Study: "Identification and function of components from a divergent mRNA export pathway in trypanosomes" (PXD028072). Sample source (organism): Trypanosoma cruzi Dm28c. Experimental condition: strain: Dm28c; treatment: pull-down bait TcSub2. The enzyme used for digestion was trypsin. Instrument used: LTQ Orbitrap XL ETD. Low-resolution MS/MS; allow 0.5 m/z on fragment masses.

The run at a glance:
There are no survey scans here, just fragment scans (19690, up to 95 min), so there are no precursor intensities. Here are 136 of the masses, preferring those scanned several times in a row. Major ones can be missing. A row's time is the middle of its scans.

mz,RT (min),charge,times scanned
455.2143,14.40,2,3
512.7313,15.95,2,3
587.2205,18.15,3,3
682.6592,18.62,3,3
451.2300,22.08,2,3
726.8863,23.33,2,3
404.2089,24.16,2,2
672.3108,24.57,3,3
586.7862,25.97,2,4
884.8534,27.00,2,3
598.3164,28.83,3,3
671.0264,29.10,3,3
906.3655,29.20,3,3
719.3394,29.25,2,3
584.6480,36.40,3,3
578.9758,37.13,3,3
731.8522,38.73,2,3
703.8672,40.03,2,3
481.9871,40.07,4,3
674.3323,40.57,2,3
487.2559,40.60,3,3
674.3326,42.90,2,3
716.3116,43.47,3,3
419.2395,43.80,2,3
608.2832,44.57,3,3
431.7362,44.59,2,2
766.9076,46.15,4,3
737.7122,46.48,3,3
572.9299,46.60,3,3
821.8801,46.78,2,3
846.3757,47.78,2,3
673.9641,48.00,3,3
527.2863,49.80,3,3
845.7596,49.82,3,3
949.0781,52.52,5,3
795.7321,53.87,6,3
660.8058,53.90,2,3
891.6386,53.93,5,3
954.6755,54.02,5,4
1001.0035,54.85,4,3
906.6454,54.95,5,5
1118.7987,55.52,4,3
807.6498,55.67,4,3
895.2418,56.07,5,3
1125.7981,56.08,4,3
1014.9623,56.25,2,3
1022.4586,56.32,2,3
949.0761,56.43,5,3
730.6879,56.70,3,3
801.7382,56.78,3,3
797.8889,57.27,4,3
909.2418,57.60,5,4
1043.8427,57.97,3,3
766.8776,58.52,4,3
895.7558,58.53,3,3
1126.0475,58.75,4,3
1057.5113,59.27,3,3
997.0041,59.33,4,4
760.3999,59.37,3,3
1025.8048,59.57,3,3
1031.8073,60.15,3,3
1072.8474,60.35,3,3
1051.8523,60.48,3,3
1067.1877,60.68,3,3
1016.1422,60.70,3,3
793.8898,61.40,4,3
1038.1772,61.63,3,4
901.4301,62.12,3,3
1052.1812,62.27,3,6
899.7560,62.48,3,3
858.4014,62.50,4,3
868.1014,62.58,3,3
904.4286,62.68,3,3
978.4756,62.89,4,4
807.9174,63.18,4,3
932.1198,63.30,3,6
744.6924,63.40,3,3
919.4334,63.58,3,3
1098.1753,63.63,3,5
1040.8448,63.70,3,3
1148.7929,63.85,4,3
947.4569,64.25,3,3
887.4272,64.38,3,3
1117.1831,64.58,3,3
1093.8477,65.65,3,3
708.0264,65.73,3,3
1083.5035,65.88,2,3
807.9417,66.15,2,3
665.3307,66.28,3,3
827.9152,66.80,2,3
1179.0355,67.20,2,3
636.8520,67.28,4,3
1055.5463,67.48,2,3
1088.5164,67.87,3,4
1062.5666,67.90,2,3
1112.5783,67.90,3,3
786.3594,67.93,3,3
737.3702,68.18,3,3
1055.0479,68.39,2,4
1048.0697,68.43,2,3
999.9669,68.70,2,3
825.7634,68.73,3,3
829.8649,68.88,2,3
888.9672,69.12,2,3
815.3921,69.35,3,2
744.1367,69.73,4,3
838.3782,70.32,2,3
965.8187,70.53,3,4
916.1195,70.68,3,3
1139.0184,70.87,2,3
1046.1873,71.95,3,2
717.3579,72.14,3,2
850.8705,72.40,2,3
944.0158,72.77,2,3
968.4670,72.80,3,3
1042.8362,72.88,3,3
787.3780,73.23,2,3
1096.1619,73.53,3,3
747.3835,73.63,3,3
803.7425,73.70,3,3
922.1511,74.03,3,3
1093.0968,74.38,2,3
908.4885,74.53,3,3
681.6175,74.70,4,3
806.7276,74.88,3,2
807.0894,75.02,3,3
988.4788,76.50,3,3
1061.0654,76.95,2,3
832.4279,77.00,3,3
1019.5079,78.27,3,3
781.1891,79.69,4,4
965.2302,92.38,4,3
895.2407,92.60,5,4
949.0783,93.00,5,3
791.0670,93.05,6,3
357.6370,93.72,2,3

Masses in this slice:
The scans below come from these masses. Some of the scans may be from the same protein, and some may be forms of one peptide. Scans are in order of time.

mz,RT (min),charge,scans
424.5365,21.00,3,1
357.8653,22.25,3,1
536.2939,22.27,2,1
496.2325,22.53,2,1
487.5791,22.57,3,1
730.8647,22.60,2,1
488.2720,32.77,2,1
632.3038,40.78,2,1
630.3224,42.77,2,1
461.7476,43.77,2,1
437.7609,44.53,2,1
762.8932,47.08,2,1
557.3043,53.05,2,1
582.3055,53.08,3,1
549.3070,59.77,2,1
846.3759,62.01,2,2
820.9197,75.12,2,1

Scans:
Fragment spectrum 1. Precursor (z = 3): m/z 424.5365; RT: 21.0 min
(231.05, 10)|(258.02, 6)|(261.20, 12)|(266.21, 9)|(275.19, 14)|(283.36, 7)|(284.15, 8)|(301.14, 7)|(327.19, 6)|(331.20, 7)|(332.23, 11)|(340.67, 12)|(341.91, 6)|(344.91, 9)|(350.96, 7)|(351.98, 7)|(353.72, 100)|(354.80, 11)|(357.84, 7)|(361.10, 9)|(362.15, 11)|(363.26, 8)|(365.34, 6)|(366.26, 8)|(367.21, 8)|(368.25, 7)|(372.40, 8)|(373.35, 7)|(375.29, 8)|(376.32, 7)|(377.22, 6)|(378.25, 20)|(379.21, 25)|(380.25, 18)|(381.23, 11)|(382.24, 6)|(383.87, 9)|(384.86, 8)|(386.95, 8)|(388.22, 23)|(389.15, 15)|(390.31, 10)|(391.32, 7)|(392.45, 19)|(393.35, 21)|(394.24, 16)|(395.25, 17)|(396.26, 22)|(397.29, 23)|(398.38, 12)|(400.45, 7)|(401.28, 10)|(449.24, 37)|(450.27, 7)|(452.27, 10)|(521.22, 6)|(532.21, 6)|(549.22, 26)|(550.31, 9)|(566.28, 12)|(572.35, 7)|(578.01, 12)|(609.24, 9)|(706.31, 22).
Potential peptides:
- KHWNPC(cam)SSQK [secure]
Protein: 60S ribosomal protein L13 (TCDM_00273, V5BX72)
Assigned peaks:
266.21 → b2+
275.19 → y2+
332.23 → b5++
353.72 → y6++
362.15 → y3+
449.24 → y4+
450.27 → y4+ isotope
452.27 → b3+
549.22 → b4-NH3+
550.31 → b4-NH3+ isotope
566.28 → b4+
572.35 → y9++
609.24 → y5+
706.31 → y6+

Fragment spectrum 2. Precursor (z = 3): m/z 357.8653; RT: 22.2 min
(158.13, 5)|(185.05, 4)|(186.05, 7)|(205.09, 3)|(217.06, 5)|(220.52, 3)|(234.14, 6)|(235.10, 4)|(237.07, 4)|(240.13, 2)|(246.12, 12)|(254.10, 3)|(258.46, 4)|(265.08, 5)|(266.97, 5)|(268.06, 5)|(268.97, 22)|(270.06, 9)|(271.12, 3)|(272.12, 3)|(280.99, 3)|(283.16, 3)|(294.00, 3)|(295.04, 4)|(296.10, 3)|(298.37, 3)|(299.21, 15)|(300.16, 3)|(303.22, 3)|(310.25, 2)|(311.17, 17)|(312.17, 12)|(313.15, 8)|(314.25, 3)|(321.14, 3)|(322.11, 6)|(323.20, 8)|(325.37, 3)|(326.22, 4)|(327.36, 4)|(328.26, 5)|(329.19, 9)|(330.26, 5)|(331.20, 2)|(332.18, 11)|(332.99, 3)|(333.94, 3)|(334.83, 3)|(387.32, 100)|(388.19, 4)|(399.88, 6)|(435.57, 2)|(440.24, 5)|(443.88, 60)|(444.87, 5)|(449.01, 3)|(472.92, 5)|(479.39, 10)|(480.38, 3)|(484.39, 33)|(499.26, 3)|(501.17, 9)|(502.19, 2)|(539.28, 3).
Potential peptides:
- NAIPHVHQR [secure]
Protein: 60S ribosomal protein L13 (TCDM_00273, V5BX72)
Assigned peaks:
186.05 → b2+
299.21 → b3+
303.22 → y2+
387.32 → y6++
443.88 → y7++
479.39 → y8++
539.28 → y4+

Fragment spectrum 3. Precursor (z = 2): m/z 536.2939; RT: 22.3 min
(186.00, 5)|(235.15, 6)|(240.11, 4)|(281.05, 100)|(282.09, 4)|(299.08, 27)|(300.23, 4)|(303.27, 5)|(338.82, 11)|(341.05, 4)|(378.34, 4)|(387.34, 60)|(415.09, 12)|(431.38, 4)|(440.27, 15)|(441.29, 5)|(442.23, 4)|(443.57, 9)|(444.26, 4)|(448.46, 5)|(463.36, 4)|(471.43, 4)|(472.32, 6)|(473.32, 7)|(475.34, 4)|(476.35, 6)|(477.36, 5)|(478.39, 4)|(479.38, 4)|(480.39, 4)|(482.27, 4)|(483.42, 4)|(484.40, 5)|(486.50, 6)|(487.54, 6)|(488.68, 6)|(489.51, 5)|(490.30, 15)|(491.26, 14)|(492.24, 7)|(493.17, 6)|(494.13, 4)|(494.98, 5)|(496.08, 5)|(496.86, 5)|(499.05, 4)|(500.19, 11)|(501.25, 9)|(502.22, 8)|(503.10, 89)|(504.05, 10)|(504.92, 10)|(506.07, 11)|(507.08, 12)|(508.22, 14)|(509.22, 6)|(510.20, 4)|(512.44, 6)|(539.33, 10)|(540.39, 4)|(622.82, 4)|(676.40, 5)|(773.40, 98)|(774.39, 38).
Same neutral mass as scan 2, at another charge and at about the same time. The peaks in common include scan 2's b2+, b3+, y2+, y4+ and y6++.
Potential peptides:
- NAIPHVHQR [secure]
Protein: 60S ribosomal protein L13 (TCDM_00273, V5BX72)
Assigned peaks:
186.00 → b2+
281.05 → b3-H2O+
299.08 → b3+
303.27 → y2+
338.82 → y5++
387.34 → y6++
440.27 → y3+
441.29 → y3+ isotope
539.33 → y4+
540.39 → y4+ isotope
676.40 → y5+
773.40 → y6+
774.39 → y6+ isotope

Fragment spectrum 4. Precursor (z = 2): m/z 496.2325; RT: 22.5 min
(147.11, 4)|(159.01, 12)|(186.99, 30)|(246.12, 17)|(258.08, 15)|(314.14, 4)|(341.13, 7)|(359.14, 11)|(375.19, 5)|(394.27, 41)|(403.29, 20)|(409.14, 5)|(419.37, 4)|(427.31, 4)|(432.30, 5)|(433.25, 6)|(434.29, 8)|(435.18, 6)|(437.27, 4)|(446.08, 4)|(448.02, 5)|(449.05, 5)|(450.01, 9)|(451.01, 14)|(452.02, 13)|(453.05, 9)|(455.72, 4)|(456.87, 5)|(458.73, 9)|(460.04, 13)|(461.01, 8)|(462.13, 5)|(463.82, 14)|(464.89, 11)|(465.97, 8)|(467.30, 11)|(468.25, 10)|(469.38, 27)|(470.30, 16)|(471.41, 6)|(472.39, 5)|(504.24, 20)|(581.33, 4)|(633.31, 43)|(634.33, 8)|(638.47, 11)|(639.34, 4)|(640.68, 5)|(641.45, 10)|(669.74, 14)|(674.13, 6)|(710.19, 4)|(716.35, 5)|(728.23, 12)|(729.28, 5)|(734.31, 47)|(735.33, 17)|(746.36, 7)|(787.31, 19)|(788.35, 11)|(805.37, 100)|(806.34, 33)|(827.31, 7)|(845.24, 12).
Potential peptides:
- GEATEEEVK [secure]
Protein: 60S ribosomal protein L13 (TCDM_00273, V5BX72)
Assigned peaks:
147.11 → y1+
159.01 → a2+
186.99 → b2+
246.12 → y2+
258.08 → b3+
341.13 → b4-H2O+
359.14 → b4+
375.19 → y3+
394.27 → y7-H2O++
403.29 → y7++
504.24 → y4+
633.31 → y5+
634.33 → y5+ isotope
716.35 → y6-H2O+
728.23 → b7-H2O+
729.28 → b7-H2O+ isotope
734.31 → y6+
735.33 → y6+ isotope
746.36 → b7+
787.31 → y7-H2O+
805.37 → y7+
806.34 → y7+ isotope
827.31 → b8-H2O+
845.24 → b8+

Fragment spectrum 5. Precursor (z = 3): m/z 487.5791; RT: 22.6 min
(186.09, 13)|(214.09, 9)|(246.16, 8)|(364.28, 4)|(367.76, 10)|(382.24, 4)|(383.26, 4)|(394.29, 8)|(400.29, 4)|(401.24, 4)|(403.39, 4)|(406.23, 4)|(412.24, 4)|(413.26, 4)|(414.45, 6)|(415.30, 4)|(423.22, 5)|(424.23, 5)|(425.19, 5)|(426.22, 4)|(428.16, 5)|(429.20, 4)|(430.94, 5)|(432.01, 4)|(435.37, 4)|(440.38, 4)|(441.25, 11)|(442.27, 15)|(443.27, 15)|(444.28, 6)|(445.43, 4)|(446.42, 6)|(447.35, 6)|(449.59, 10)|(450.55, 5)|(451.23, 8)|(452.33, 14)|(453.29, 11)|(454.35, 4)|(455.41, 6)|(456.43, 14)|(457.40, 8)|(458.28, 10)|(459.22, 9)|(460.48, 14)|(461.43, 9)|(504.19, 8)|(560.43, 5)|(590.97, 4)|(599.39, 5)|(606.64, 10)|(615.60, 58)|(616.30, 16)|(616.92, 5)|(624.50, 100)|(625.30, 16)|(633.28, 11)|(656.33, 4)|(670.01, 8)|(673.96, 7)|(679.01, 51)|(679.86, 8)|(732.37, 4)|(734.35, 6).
Compared with scan 4, the neutral mass is about 469.27 Da heavier. Shared peaks include that scan's y2+, y4+, y5+ and y6+. Shifted by that mass: scan 4's b2+ to 656.33 (b6+ here).
Potential peptides:
- NVQKGEATEEEVK [secure]
Protein: 60S ribosomal protein L13 (TCDM_00273, V5BX72)
Assigned peaks:
186.09 → a2+
214.09 → b2+
246.16 → y2+
367.76 → y6++
442.27 → a4+
449.59 → y12+++
452.33 → b4-H2O+
504.19 → y4+
616.30 → y5-NH3+
624.50 → y11++
633.28 → y5+
656.33 → b6+
734.35 → y6+

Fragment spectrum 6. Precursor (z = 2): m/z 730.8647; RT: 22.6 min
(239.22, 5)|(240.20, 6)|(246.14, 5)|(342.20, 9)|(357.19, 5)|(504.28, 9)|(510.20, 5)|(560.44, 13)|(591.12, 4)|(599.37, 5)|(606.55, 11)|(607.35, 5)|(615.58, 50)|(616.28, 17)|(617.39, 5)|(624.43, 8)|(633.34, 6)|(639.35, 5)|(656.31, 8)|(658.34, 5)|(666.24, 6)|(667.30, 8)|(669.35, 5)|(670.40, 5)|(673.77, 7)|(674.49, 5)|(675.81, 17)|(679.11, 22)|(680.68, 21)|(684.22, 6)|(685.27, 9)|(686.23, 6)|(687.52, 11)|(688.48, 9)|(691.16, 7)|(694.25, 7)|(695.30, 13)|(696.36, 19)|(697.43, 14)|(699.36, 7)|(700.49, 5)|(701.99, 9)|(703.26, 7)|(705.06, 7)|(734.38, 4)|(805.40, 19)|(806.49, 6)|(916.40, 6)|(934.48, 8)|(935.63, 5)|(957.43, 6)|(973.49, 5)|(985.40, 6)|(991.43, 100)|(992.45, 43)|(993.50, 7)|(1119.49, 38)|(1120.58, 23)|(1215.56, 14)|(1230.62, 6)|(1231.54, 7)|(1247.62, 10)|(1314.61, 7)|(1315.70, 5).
The same neutral mass as scan 5, in a different charge state and at about the same time. Shared peaks include that scan's b6+, y2+, y4+, y5+, y6+ and y11++.
Potential peptides:
- NVQKGEATEEEVK [secure]
Protein: 60S ribosomal protein L13 (TCDM_00273, V5BX72)
Assigned peaks:
246.14 → y2+
342.20 → b3+
357.19 → y3-H2O+
504.28 → y4+
510.20 → b5-NH3+
560.44 → y10++
615.58 → y11-H2O++
616.28 → y5-NH3+
617.39 → y5-NH3+ isotope
624.43 → y11++
633.34 → y5+
639.35 → b6-NH3+
656.31 → b6+
699.36 → a7+
734.38 → y6+
805.40 → y7+
806.49 → y7+ isotope
916.40 → y8-H2O+
934.48 → y8+
935.63 → y8+ isotope
957.43 → b9+
973.49 → y9-H2O+
991.43 → y9+
992.45 → y9+ isotope
1119.49 → y10+
1120.58 → y10+ isotope
1215.56 → b11+
1230.62 → y11-NH3+
1247.62 → y11+
1314.61 → b12+
1315.70 → b12+ isotope

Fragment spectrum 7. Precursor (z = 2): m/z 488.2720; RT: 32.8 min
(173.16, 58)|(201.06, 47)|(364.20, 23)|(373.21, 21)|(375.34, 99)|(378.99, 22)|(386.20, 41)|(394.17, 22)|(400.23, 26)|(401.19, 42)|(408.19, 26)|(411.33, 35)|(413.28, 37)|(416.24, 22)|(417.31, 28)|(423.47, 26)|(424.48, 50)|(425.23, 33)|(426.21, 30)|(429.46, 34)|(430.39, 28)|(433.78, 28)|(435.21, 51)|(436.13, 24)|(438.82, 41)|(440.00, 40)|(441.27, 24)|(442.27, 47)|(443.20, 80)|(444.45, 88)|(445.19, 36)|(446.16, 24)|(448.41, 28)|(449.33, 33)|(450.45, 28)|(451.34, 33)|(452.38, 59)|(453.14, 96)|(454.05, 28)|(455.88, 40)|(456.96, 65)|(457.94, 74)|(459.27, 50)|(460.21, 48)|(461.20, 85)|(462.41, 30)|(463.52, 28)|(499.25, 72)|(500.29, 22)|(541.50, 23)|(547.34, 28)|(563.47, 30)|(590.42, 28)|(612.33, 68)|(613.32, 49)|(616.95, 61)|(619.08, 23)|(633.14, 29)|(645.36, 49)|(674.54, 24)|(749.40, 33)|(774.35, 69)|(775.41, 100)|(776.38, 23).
Potential peptides: unidentified

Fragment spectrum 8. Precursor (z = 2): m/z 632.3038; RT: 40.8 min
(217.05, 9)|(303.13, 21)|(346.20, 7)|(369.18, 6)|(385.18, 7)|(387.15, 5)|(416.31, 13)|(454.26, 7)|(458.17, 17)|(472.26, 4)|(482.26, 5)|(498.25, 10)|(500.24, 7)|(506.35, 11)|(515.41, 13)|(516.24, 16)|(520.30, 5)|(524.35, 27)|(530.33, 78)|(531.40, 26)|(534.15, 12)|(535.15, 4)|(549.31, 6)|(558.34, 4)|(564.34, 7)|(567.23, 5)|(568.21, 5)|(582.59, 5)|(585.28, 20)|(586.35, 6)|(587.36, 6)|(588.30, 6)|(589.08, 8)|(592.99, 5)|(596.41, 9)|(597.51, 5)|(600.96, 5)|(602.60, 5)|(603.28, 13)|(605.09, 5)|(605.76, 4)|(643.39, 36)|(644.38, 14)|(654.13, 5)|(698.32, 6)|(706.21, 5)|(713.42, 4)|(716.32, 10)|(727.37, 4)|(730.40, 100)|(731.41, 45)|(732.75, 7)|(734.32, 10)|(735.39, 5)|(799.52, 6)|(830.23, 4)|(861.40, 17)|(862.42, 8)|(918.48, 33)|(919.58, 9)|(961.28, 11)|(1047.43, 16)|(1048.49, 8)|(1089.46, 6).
Potential peptides:
- SEEGMSINIQR [secure]
Protein: 60S ribosomal protein L13 (TCDM_00273, V5BX72)
Assigned peaks:
217.05 → b2+
303.13 → y2+
346.20 → b3+
385.18 → b4-H2O+
416.31 → y3+
515.41 → y9-H2O++
516.24 → b5-H2O+
524.35 → y9++
530.33 → y4+
531.40 → y4+ isotope
534.15 → b5+
535.15 → b5+ isotope
603.28 → b6-H2O+
643.39 → y5+
644.38 → y5+ isotope
713.42 → y6-NH3+
716.32 → b7-H2O+
730.40 → y6+
731.41 → y6+ isotope
734.32 → b7+
735.39 → b7+ isotope
830.23 → b8-H2O+
861.40 → y7+
862.42 → y7+ isotope
918.48 → y8+
919.58 → y8+ isotope
961.28 → b9+
1047.43 → y9+
1048.49 → y9+ isotope
1089.46 → b10+

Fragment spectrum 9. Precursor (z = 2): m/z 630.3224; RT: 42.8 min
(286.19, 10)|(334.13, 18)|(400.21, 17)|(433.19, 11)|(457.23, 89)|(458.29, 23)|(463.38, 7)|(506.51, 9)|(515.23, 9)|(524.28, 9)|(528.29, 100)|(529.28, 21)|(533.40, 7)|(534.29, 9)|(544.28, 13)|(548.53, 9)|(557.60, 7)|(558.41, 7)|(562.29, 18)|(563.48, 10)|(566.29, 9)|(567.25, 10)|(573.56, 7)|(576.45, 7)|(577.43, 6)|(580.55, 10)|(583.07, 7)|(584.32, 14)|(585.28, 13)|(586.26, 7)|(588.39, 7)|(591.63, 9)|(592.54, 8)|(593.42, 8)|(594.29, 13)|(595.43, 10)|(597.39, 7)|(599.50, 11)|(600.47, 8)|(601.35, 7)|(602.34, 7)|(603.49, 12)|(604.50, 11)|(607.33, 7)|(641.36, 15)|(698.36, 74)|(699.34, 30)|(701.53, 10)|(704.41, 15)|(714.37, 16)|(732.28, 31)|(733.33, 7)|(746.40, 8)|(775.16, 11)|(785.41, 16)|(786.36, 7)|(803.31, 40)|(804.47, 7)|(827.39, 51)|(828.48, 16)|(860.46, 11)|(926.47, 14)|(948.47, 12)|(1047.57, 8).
Potential peptides:
- FGEVEGIAGPQR [secure]
Protein: Uncharacterized protein (TCDM_06835, V5BK82)
Assigned peaks:
334.13 → b3+
400.21 → y3+
433.19 → b4+
457.23 → y4+
458.29 → y4+ isotope
528.29 → y5+
529.28 → y5+ isotope
534.29 → a5+
544.28 → b5-H2O+
562.29 → b5+
641.36 → y6+
698.36 → y7+
699.34 → y7+ isotope
714.37 → b7-H2O+
732.28 → b7+
733.33 → b7+ isotope
785.41 → b8-H2O+
803.31 → b8+
804.47 → b8+ isotope
827.39 → y8+
828.48 → y8+ isotope
860.46 → b9+
926.47 → y9+

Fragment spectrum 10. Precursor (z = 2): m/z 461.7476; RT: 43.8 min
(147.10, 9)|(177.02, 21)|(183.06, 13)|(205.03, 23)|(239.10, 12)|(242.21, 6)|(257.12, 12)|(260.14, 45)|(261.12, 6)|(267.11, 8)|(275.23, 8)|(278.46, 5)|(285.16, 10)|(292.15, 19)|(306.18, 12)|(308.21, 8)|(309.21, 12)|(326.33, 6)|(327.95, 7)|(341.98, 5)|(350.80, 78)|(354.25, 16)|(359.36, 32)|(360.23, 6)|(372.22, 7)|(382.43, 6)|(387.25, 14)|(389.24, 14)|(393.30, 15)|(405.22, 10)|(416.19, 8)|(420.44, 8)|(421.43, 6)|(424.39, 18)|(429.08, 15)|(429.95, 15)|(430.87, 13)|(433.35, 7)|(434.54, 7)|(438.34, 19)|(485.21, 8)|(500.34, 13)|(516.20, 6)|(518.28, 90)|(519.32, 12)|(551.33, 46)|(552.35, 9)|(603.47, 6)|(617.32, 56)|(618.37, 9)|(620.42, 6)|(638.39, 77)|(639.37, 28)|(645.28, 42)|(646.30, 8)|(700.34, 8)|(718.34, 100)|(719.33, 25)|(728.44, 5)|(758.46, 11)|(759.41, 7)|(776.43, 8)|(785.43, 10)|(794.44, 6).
Potential peptides:
- GFTVEELK [secure]
Protein: 60S ribosomal protein L13 (TCDM_00273, V5BX72)
Assigned peaks:
147.10 → y1+
177.02 → a2+
205.03 → b2+
242.21 → y2-H2O+
260.14 → y2+
306.18 → b3+
309.21 → y5++
372.22 → y3-NH3+
387.25 → b4-H2O+
389.24 → y3+
405.22 → b4+
433.35 → y7++
516.20 → b5-H2O+
518.28 → y4+
519.32 → y4+ isotope
617.32 → y5+
618.37 → y5+ isotope
645.28 → b6-H2O+
646.30 → b6-H2O+ isotope
700.34 → y6-H2O+
718.34 → y6+
719.33 → y6+ isotope
776.43 → b7+

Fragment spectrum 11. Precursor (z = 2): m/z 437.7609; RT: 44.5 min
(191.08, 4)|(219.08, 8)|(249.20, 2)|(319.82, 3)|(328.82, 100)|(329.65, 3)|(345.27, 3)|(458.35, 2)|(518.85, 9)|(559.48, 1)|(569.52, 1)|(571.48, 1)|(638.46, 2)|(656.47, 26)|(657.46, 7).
Potential peptides:
- FAPTIGIR [secure]
Protein: 60S ribosomal protein L13 (TCDM_00273, V5BX72)
Assigned peaks:
191.08 → a2+
219.08 → b2+
319.82 → y6-H2O++
328.82 → y6++
345.27 → y3+
458.35 → y4+
638.46 → y6-H2O+
656.47 → y6+
657.46 → y6+ isotope

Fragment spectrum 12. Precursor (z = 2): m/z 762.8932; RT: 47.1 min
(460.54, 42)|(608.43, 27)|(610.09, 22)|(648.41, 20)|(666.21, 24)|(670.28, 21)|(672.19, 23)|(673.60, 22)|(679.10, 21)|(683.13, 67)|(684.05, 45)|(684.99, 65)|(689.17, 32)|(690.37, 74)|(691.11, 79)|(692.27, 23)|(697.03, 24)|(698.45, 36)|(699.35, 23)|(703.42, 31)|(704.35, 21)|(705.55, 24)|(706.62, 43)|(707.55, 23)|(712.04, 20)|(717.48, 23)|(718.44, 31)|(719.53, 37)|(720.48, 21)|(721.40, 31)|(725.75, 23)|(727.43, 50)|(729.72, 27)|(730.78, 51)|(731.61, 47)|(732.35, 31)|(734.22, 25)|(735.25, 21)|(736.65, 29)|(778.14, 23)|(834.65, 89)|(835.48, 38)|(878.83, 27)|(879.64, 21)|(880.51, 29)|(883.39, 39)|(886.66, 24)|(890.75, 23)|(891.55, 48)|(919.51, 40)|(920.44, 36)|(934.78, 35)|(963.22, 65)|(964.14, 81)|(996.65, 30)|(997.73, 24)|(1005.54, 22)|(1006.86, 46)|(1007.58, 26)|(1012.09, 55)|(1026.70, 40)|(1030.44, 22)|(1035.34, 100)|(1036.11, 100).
Potential peptides: not identified

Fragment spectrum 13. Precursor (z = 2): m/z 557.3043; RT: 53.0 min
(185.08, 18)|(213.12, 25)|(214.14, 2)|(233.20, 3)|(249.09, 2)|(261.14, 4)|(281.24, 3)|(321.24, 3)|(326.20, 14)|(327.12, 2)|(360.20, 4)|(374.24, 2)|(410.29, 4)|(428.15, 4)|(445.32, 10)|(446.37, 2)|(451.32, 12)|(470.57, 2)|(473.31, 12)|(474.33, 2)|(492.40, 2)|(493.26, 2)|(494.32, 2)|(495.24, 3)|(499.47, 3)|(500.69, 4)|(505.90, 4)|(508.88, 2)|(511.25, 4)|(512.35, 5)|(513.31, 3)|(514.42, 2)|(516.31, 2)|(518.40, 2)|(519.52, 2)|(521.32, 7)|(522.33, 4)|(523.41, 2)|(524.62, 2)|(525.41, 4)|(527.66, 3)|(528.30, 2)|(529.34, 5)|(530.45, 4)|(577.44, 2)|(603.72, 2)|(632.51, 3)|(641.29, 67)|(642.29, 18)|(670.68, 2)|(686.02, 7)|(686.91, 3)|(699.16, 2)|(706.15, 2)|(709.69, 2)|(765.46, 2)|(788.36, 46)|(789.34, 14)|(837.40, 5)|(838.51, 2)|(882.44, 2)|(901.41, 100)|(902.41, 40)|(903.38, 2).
Potential peptides:
- LVLFPM(ox)SYK [secure]
Protein: 60S ribosomal protein L13 (TCDM_00273, V5BX72)
Assigned peaks:
185.08 → a2+
213.12 → b2+
326.20 → b3+
445.32 → a4+
451.32 → y7++
473.31 → b4+
474.33 → b4+ isotope
641.29 → y5+
642.29 → y5+ isotope
788.36 → y6+
789.34 → y6+ isotope
901.41 → y7+
902.41 → y7+ isotope

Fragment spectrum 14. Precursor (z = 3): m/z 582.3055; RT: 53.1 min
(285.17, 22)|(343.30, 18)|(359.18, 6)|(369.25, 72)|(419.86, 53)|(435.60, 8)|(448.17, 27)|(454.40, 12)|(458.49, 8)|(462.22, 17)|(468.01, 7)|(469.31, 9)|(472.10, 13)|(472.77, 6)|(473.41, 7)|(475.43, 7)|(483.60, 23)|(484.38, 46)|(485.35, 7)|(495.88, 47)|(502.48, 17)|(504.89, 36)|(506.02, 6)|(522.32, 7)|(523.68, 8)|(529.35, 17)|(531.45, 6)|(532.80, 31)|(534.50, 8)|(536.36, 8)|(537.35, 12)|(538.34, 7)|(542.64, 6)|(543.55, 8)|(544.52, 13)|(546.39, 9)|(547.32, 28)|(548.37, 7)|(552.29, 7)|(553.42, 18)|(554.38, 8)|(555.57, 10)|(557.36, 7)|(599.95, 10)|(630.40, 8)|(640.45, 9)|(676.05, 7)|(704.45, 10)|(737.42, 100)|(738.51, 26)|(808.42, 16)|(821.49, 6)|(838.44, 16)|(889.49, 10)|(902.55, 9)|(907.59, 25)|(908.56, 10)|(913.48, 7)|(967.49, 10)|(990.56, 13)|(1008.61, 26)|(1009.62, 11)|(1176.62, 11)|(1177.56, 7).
Potential peptides:
- FGTAAVGGFVTPAPEAPR [secure]
Protein: 60S ribosomal protein L13 (TCDM_00273, V5BX72)
Assigned peaks:
285.17 → y5++
343.30 → y3+
359.18 → b4-H2O+
369.25 → y7++
419.86 → y8++
448.17 → b5+
454.40 → b10++ or y4-H2O+
469.31 → y9++
472.10 → y4+
495.88 → b11-H2O++
504.89 → b11++
529.35 → b6-H2O+
544.52 → b12-H2O++
547.32 → b6+
548.37 → b6+ isotope
552.29 → y5-NH3+
553.42 → b12++
599.95 → y12++
640.45 → y6+
676.05 → y14-H2O++
737.42 → y7+
738.51 → y7+ isotope
808.42 → b9+
821.49 → y8-NH3+
838.44 → y8+
889.49 → b10-H2O+
907.59 → b10+
908.56 → b10+ isotope
990.56 → b11-H2O+
1008.61 → b11+
1009.62 → b11+ isotope
1176.62 → b13+
1177.56 → b13+ isotope

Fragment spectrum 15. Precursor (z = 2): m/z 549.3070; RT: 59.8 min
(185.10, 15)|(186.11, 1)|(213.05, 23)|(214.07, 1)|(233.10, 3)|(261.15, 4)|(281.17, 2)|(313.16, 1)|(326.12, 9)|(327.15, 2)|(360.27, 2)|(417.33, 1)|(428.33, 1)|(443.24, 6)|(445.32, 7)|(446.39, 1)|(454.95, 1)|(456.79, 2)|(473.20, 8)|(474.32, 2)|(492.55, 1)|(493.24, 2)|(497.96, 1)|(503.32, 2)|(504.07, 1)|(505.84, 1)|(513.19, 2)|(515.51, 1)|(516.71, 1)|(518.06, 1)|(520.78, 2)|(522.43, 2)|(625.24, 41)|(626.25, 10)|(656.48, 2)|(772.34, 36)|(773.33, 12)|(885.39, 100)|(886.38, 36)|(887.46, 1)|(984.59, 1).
Relative to scan 13, the neutral mass is about 15.99 Da lighter. Shared peaks include that scan's b2+, b3+ and b4+. Shifted by that mass, divided by the ion's charge: scan 13's y5+ to 625.24, y6+ to 772.34, y7+ to 885.39, y7++ to 443.24.
Potential peptides:
- LVLFPMSYK [secure]
Protein: 60S ribosomal protein L13 (TCDM_00273, V5BX72)
Assigned peaks:
185.10 → a2+
213.05 → b2+
326.12 → b3+
443.24 → y7++
445.32 → a4+
473.20 → b4+
474.32 → b4+ isotope
625.24 → y5+
626.25 → y5+ isotope
772.34 → y6+
773.33 → y6+ isotope
885.39 → y7+
886.38 → y7+ isotope

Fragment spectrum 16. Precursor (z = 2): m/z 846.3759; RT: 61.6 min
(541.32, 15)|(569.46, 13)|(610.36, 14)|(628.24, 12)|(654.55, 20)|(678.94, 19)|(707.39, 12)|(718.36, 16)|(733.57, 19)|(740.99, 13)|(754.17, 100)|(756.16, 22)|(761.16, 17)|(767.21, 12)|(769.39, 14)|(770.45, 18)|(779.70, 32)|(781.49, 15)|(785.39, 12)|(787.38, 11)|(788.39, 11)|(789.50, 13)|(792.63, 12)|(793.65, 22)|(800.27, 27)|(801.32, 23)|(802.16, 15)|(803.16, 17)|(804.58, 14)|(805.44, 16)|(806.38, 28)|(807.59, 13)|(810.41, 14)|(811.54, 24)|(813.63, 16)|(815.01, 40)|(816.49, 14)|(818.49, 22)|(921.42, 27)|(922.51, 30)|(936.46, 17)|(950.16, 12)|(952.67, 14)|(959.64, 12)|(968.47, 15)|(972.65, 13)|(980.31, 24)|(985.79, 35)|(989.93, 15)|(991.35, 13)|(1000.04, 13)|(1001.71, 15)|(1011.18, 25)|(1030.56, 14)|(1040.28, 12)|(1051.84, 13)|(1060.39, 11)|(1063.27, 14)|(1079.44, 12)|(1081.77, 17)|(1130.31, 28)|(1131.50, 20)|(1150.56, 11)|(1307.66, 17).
Potential peptides: none found

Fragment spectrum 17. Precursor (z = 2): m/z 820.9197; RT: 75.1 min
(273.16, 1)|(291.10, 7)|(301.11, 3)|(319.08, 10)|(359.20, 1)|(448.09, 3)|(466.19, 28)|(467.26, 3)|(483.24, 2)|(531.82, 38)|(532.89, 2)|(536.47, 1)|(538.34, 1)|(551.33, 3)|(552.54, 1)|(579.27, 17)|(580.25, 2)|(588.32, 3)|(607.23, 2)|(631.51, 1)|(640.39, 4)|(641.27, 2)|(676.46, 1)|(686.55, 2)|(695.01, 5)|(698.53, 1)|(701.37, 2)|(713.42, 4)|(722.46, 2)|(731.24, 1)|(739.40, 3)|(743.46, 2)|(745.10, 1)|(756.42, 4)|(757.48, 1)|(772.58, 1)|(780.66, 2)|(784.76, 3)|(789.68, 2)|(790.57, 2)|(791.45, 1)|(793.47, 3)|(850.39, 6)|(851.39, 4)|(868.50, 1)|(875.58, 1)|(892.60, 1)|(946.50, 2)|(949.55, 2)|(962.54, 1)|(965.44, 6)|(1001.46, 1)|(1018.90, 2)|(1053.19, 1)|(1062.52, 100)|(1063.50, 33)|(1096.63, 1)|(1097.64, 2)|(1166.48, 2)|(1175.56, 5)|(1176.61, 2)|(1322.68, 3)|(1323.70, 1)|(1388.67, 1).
Potential peptides:
- DVISEFVGADAFLEK picked at isotope +1 [probable]
Protein: Putative amidohydrolase (C3747_102g37, A0A2V2WFF0)
Assigned peaks:
466.19 → y9-H2O++
713.42 → y13++
722.46 → y6+
790.57 → b7+
791.45 → b7+ isotope
793.47 → y7+
850.39 → y8+
851.39 → y8+ isotope
949.55 → y9+

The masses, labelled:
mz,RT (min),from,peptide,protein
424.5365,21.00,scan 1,KHWNPC(cam)SSQK,60S ribosomal protein L13 (V5BX72)
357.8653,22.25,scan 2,NAIPHVHQR,60S ribosomal protein L13 (V5BX72)
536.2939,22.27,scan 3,NAIPHVHQR,60S ribosomal protein L13 (V5BX72)
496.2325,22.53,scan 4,GEATEEEVK,60S ribosomal protein L13 (V5BX72)
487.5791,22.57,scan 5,NVQKGEATEEEVK,60S ribosomal protein L13 (V5BX72)
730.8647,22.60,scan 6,NVQKGEATEEEVK,60S ribosomal protein L13 (V5BX72)
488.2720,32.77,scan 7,no label,-
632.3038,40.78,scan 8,SEEGMSINIQR,60S ribosomal protein L13 (V5BX72)
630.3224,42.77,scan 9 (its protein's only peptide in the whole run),FGEVEGIAGPQR,Uncharacterized protein (V5BK82) (rests on one peptide)
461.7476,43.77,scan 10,GFTVEELK,60S ribosomal protein L13 (V5BX72)
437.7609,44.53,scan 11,FAPTIGIR,60S ribosomal protein L13 (V5BX72)
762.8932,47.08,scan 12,no label,-
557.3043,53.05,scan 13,LVLFPM(ox)SYK,60S ribosomal protein L13 (V5BX72)
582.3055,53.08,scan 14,FGTAAVGGFVTPAPEAPR,60S ribosomal protein L13 (V5BX72)
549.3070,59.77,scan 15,LVLFPMSYK,60S ribosomal protein L13 (V5BX72)
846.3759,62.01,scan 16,no label,-
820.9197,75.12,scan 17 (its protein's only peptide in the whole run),DVISEFVGADAFLEK picked at isotope +1,Putative amidohydrolase (A0A2V2WFF0) (rests on one peptide)

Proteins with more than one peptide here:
- Scans 1, 2, 3, 4, 5, 6, 8, 10, 11, 13, 14 and 15: 9 peptides of 60S ribosomal protein L13 (TCDM_00273, V5BX72). These scans cover residues 6-24, 79-86, 94-101, 110-120, 128-149 and 158-175 of its 218 residues.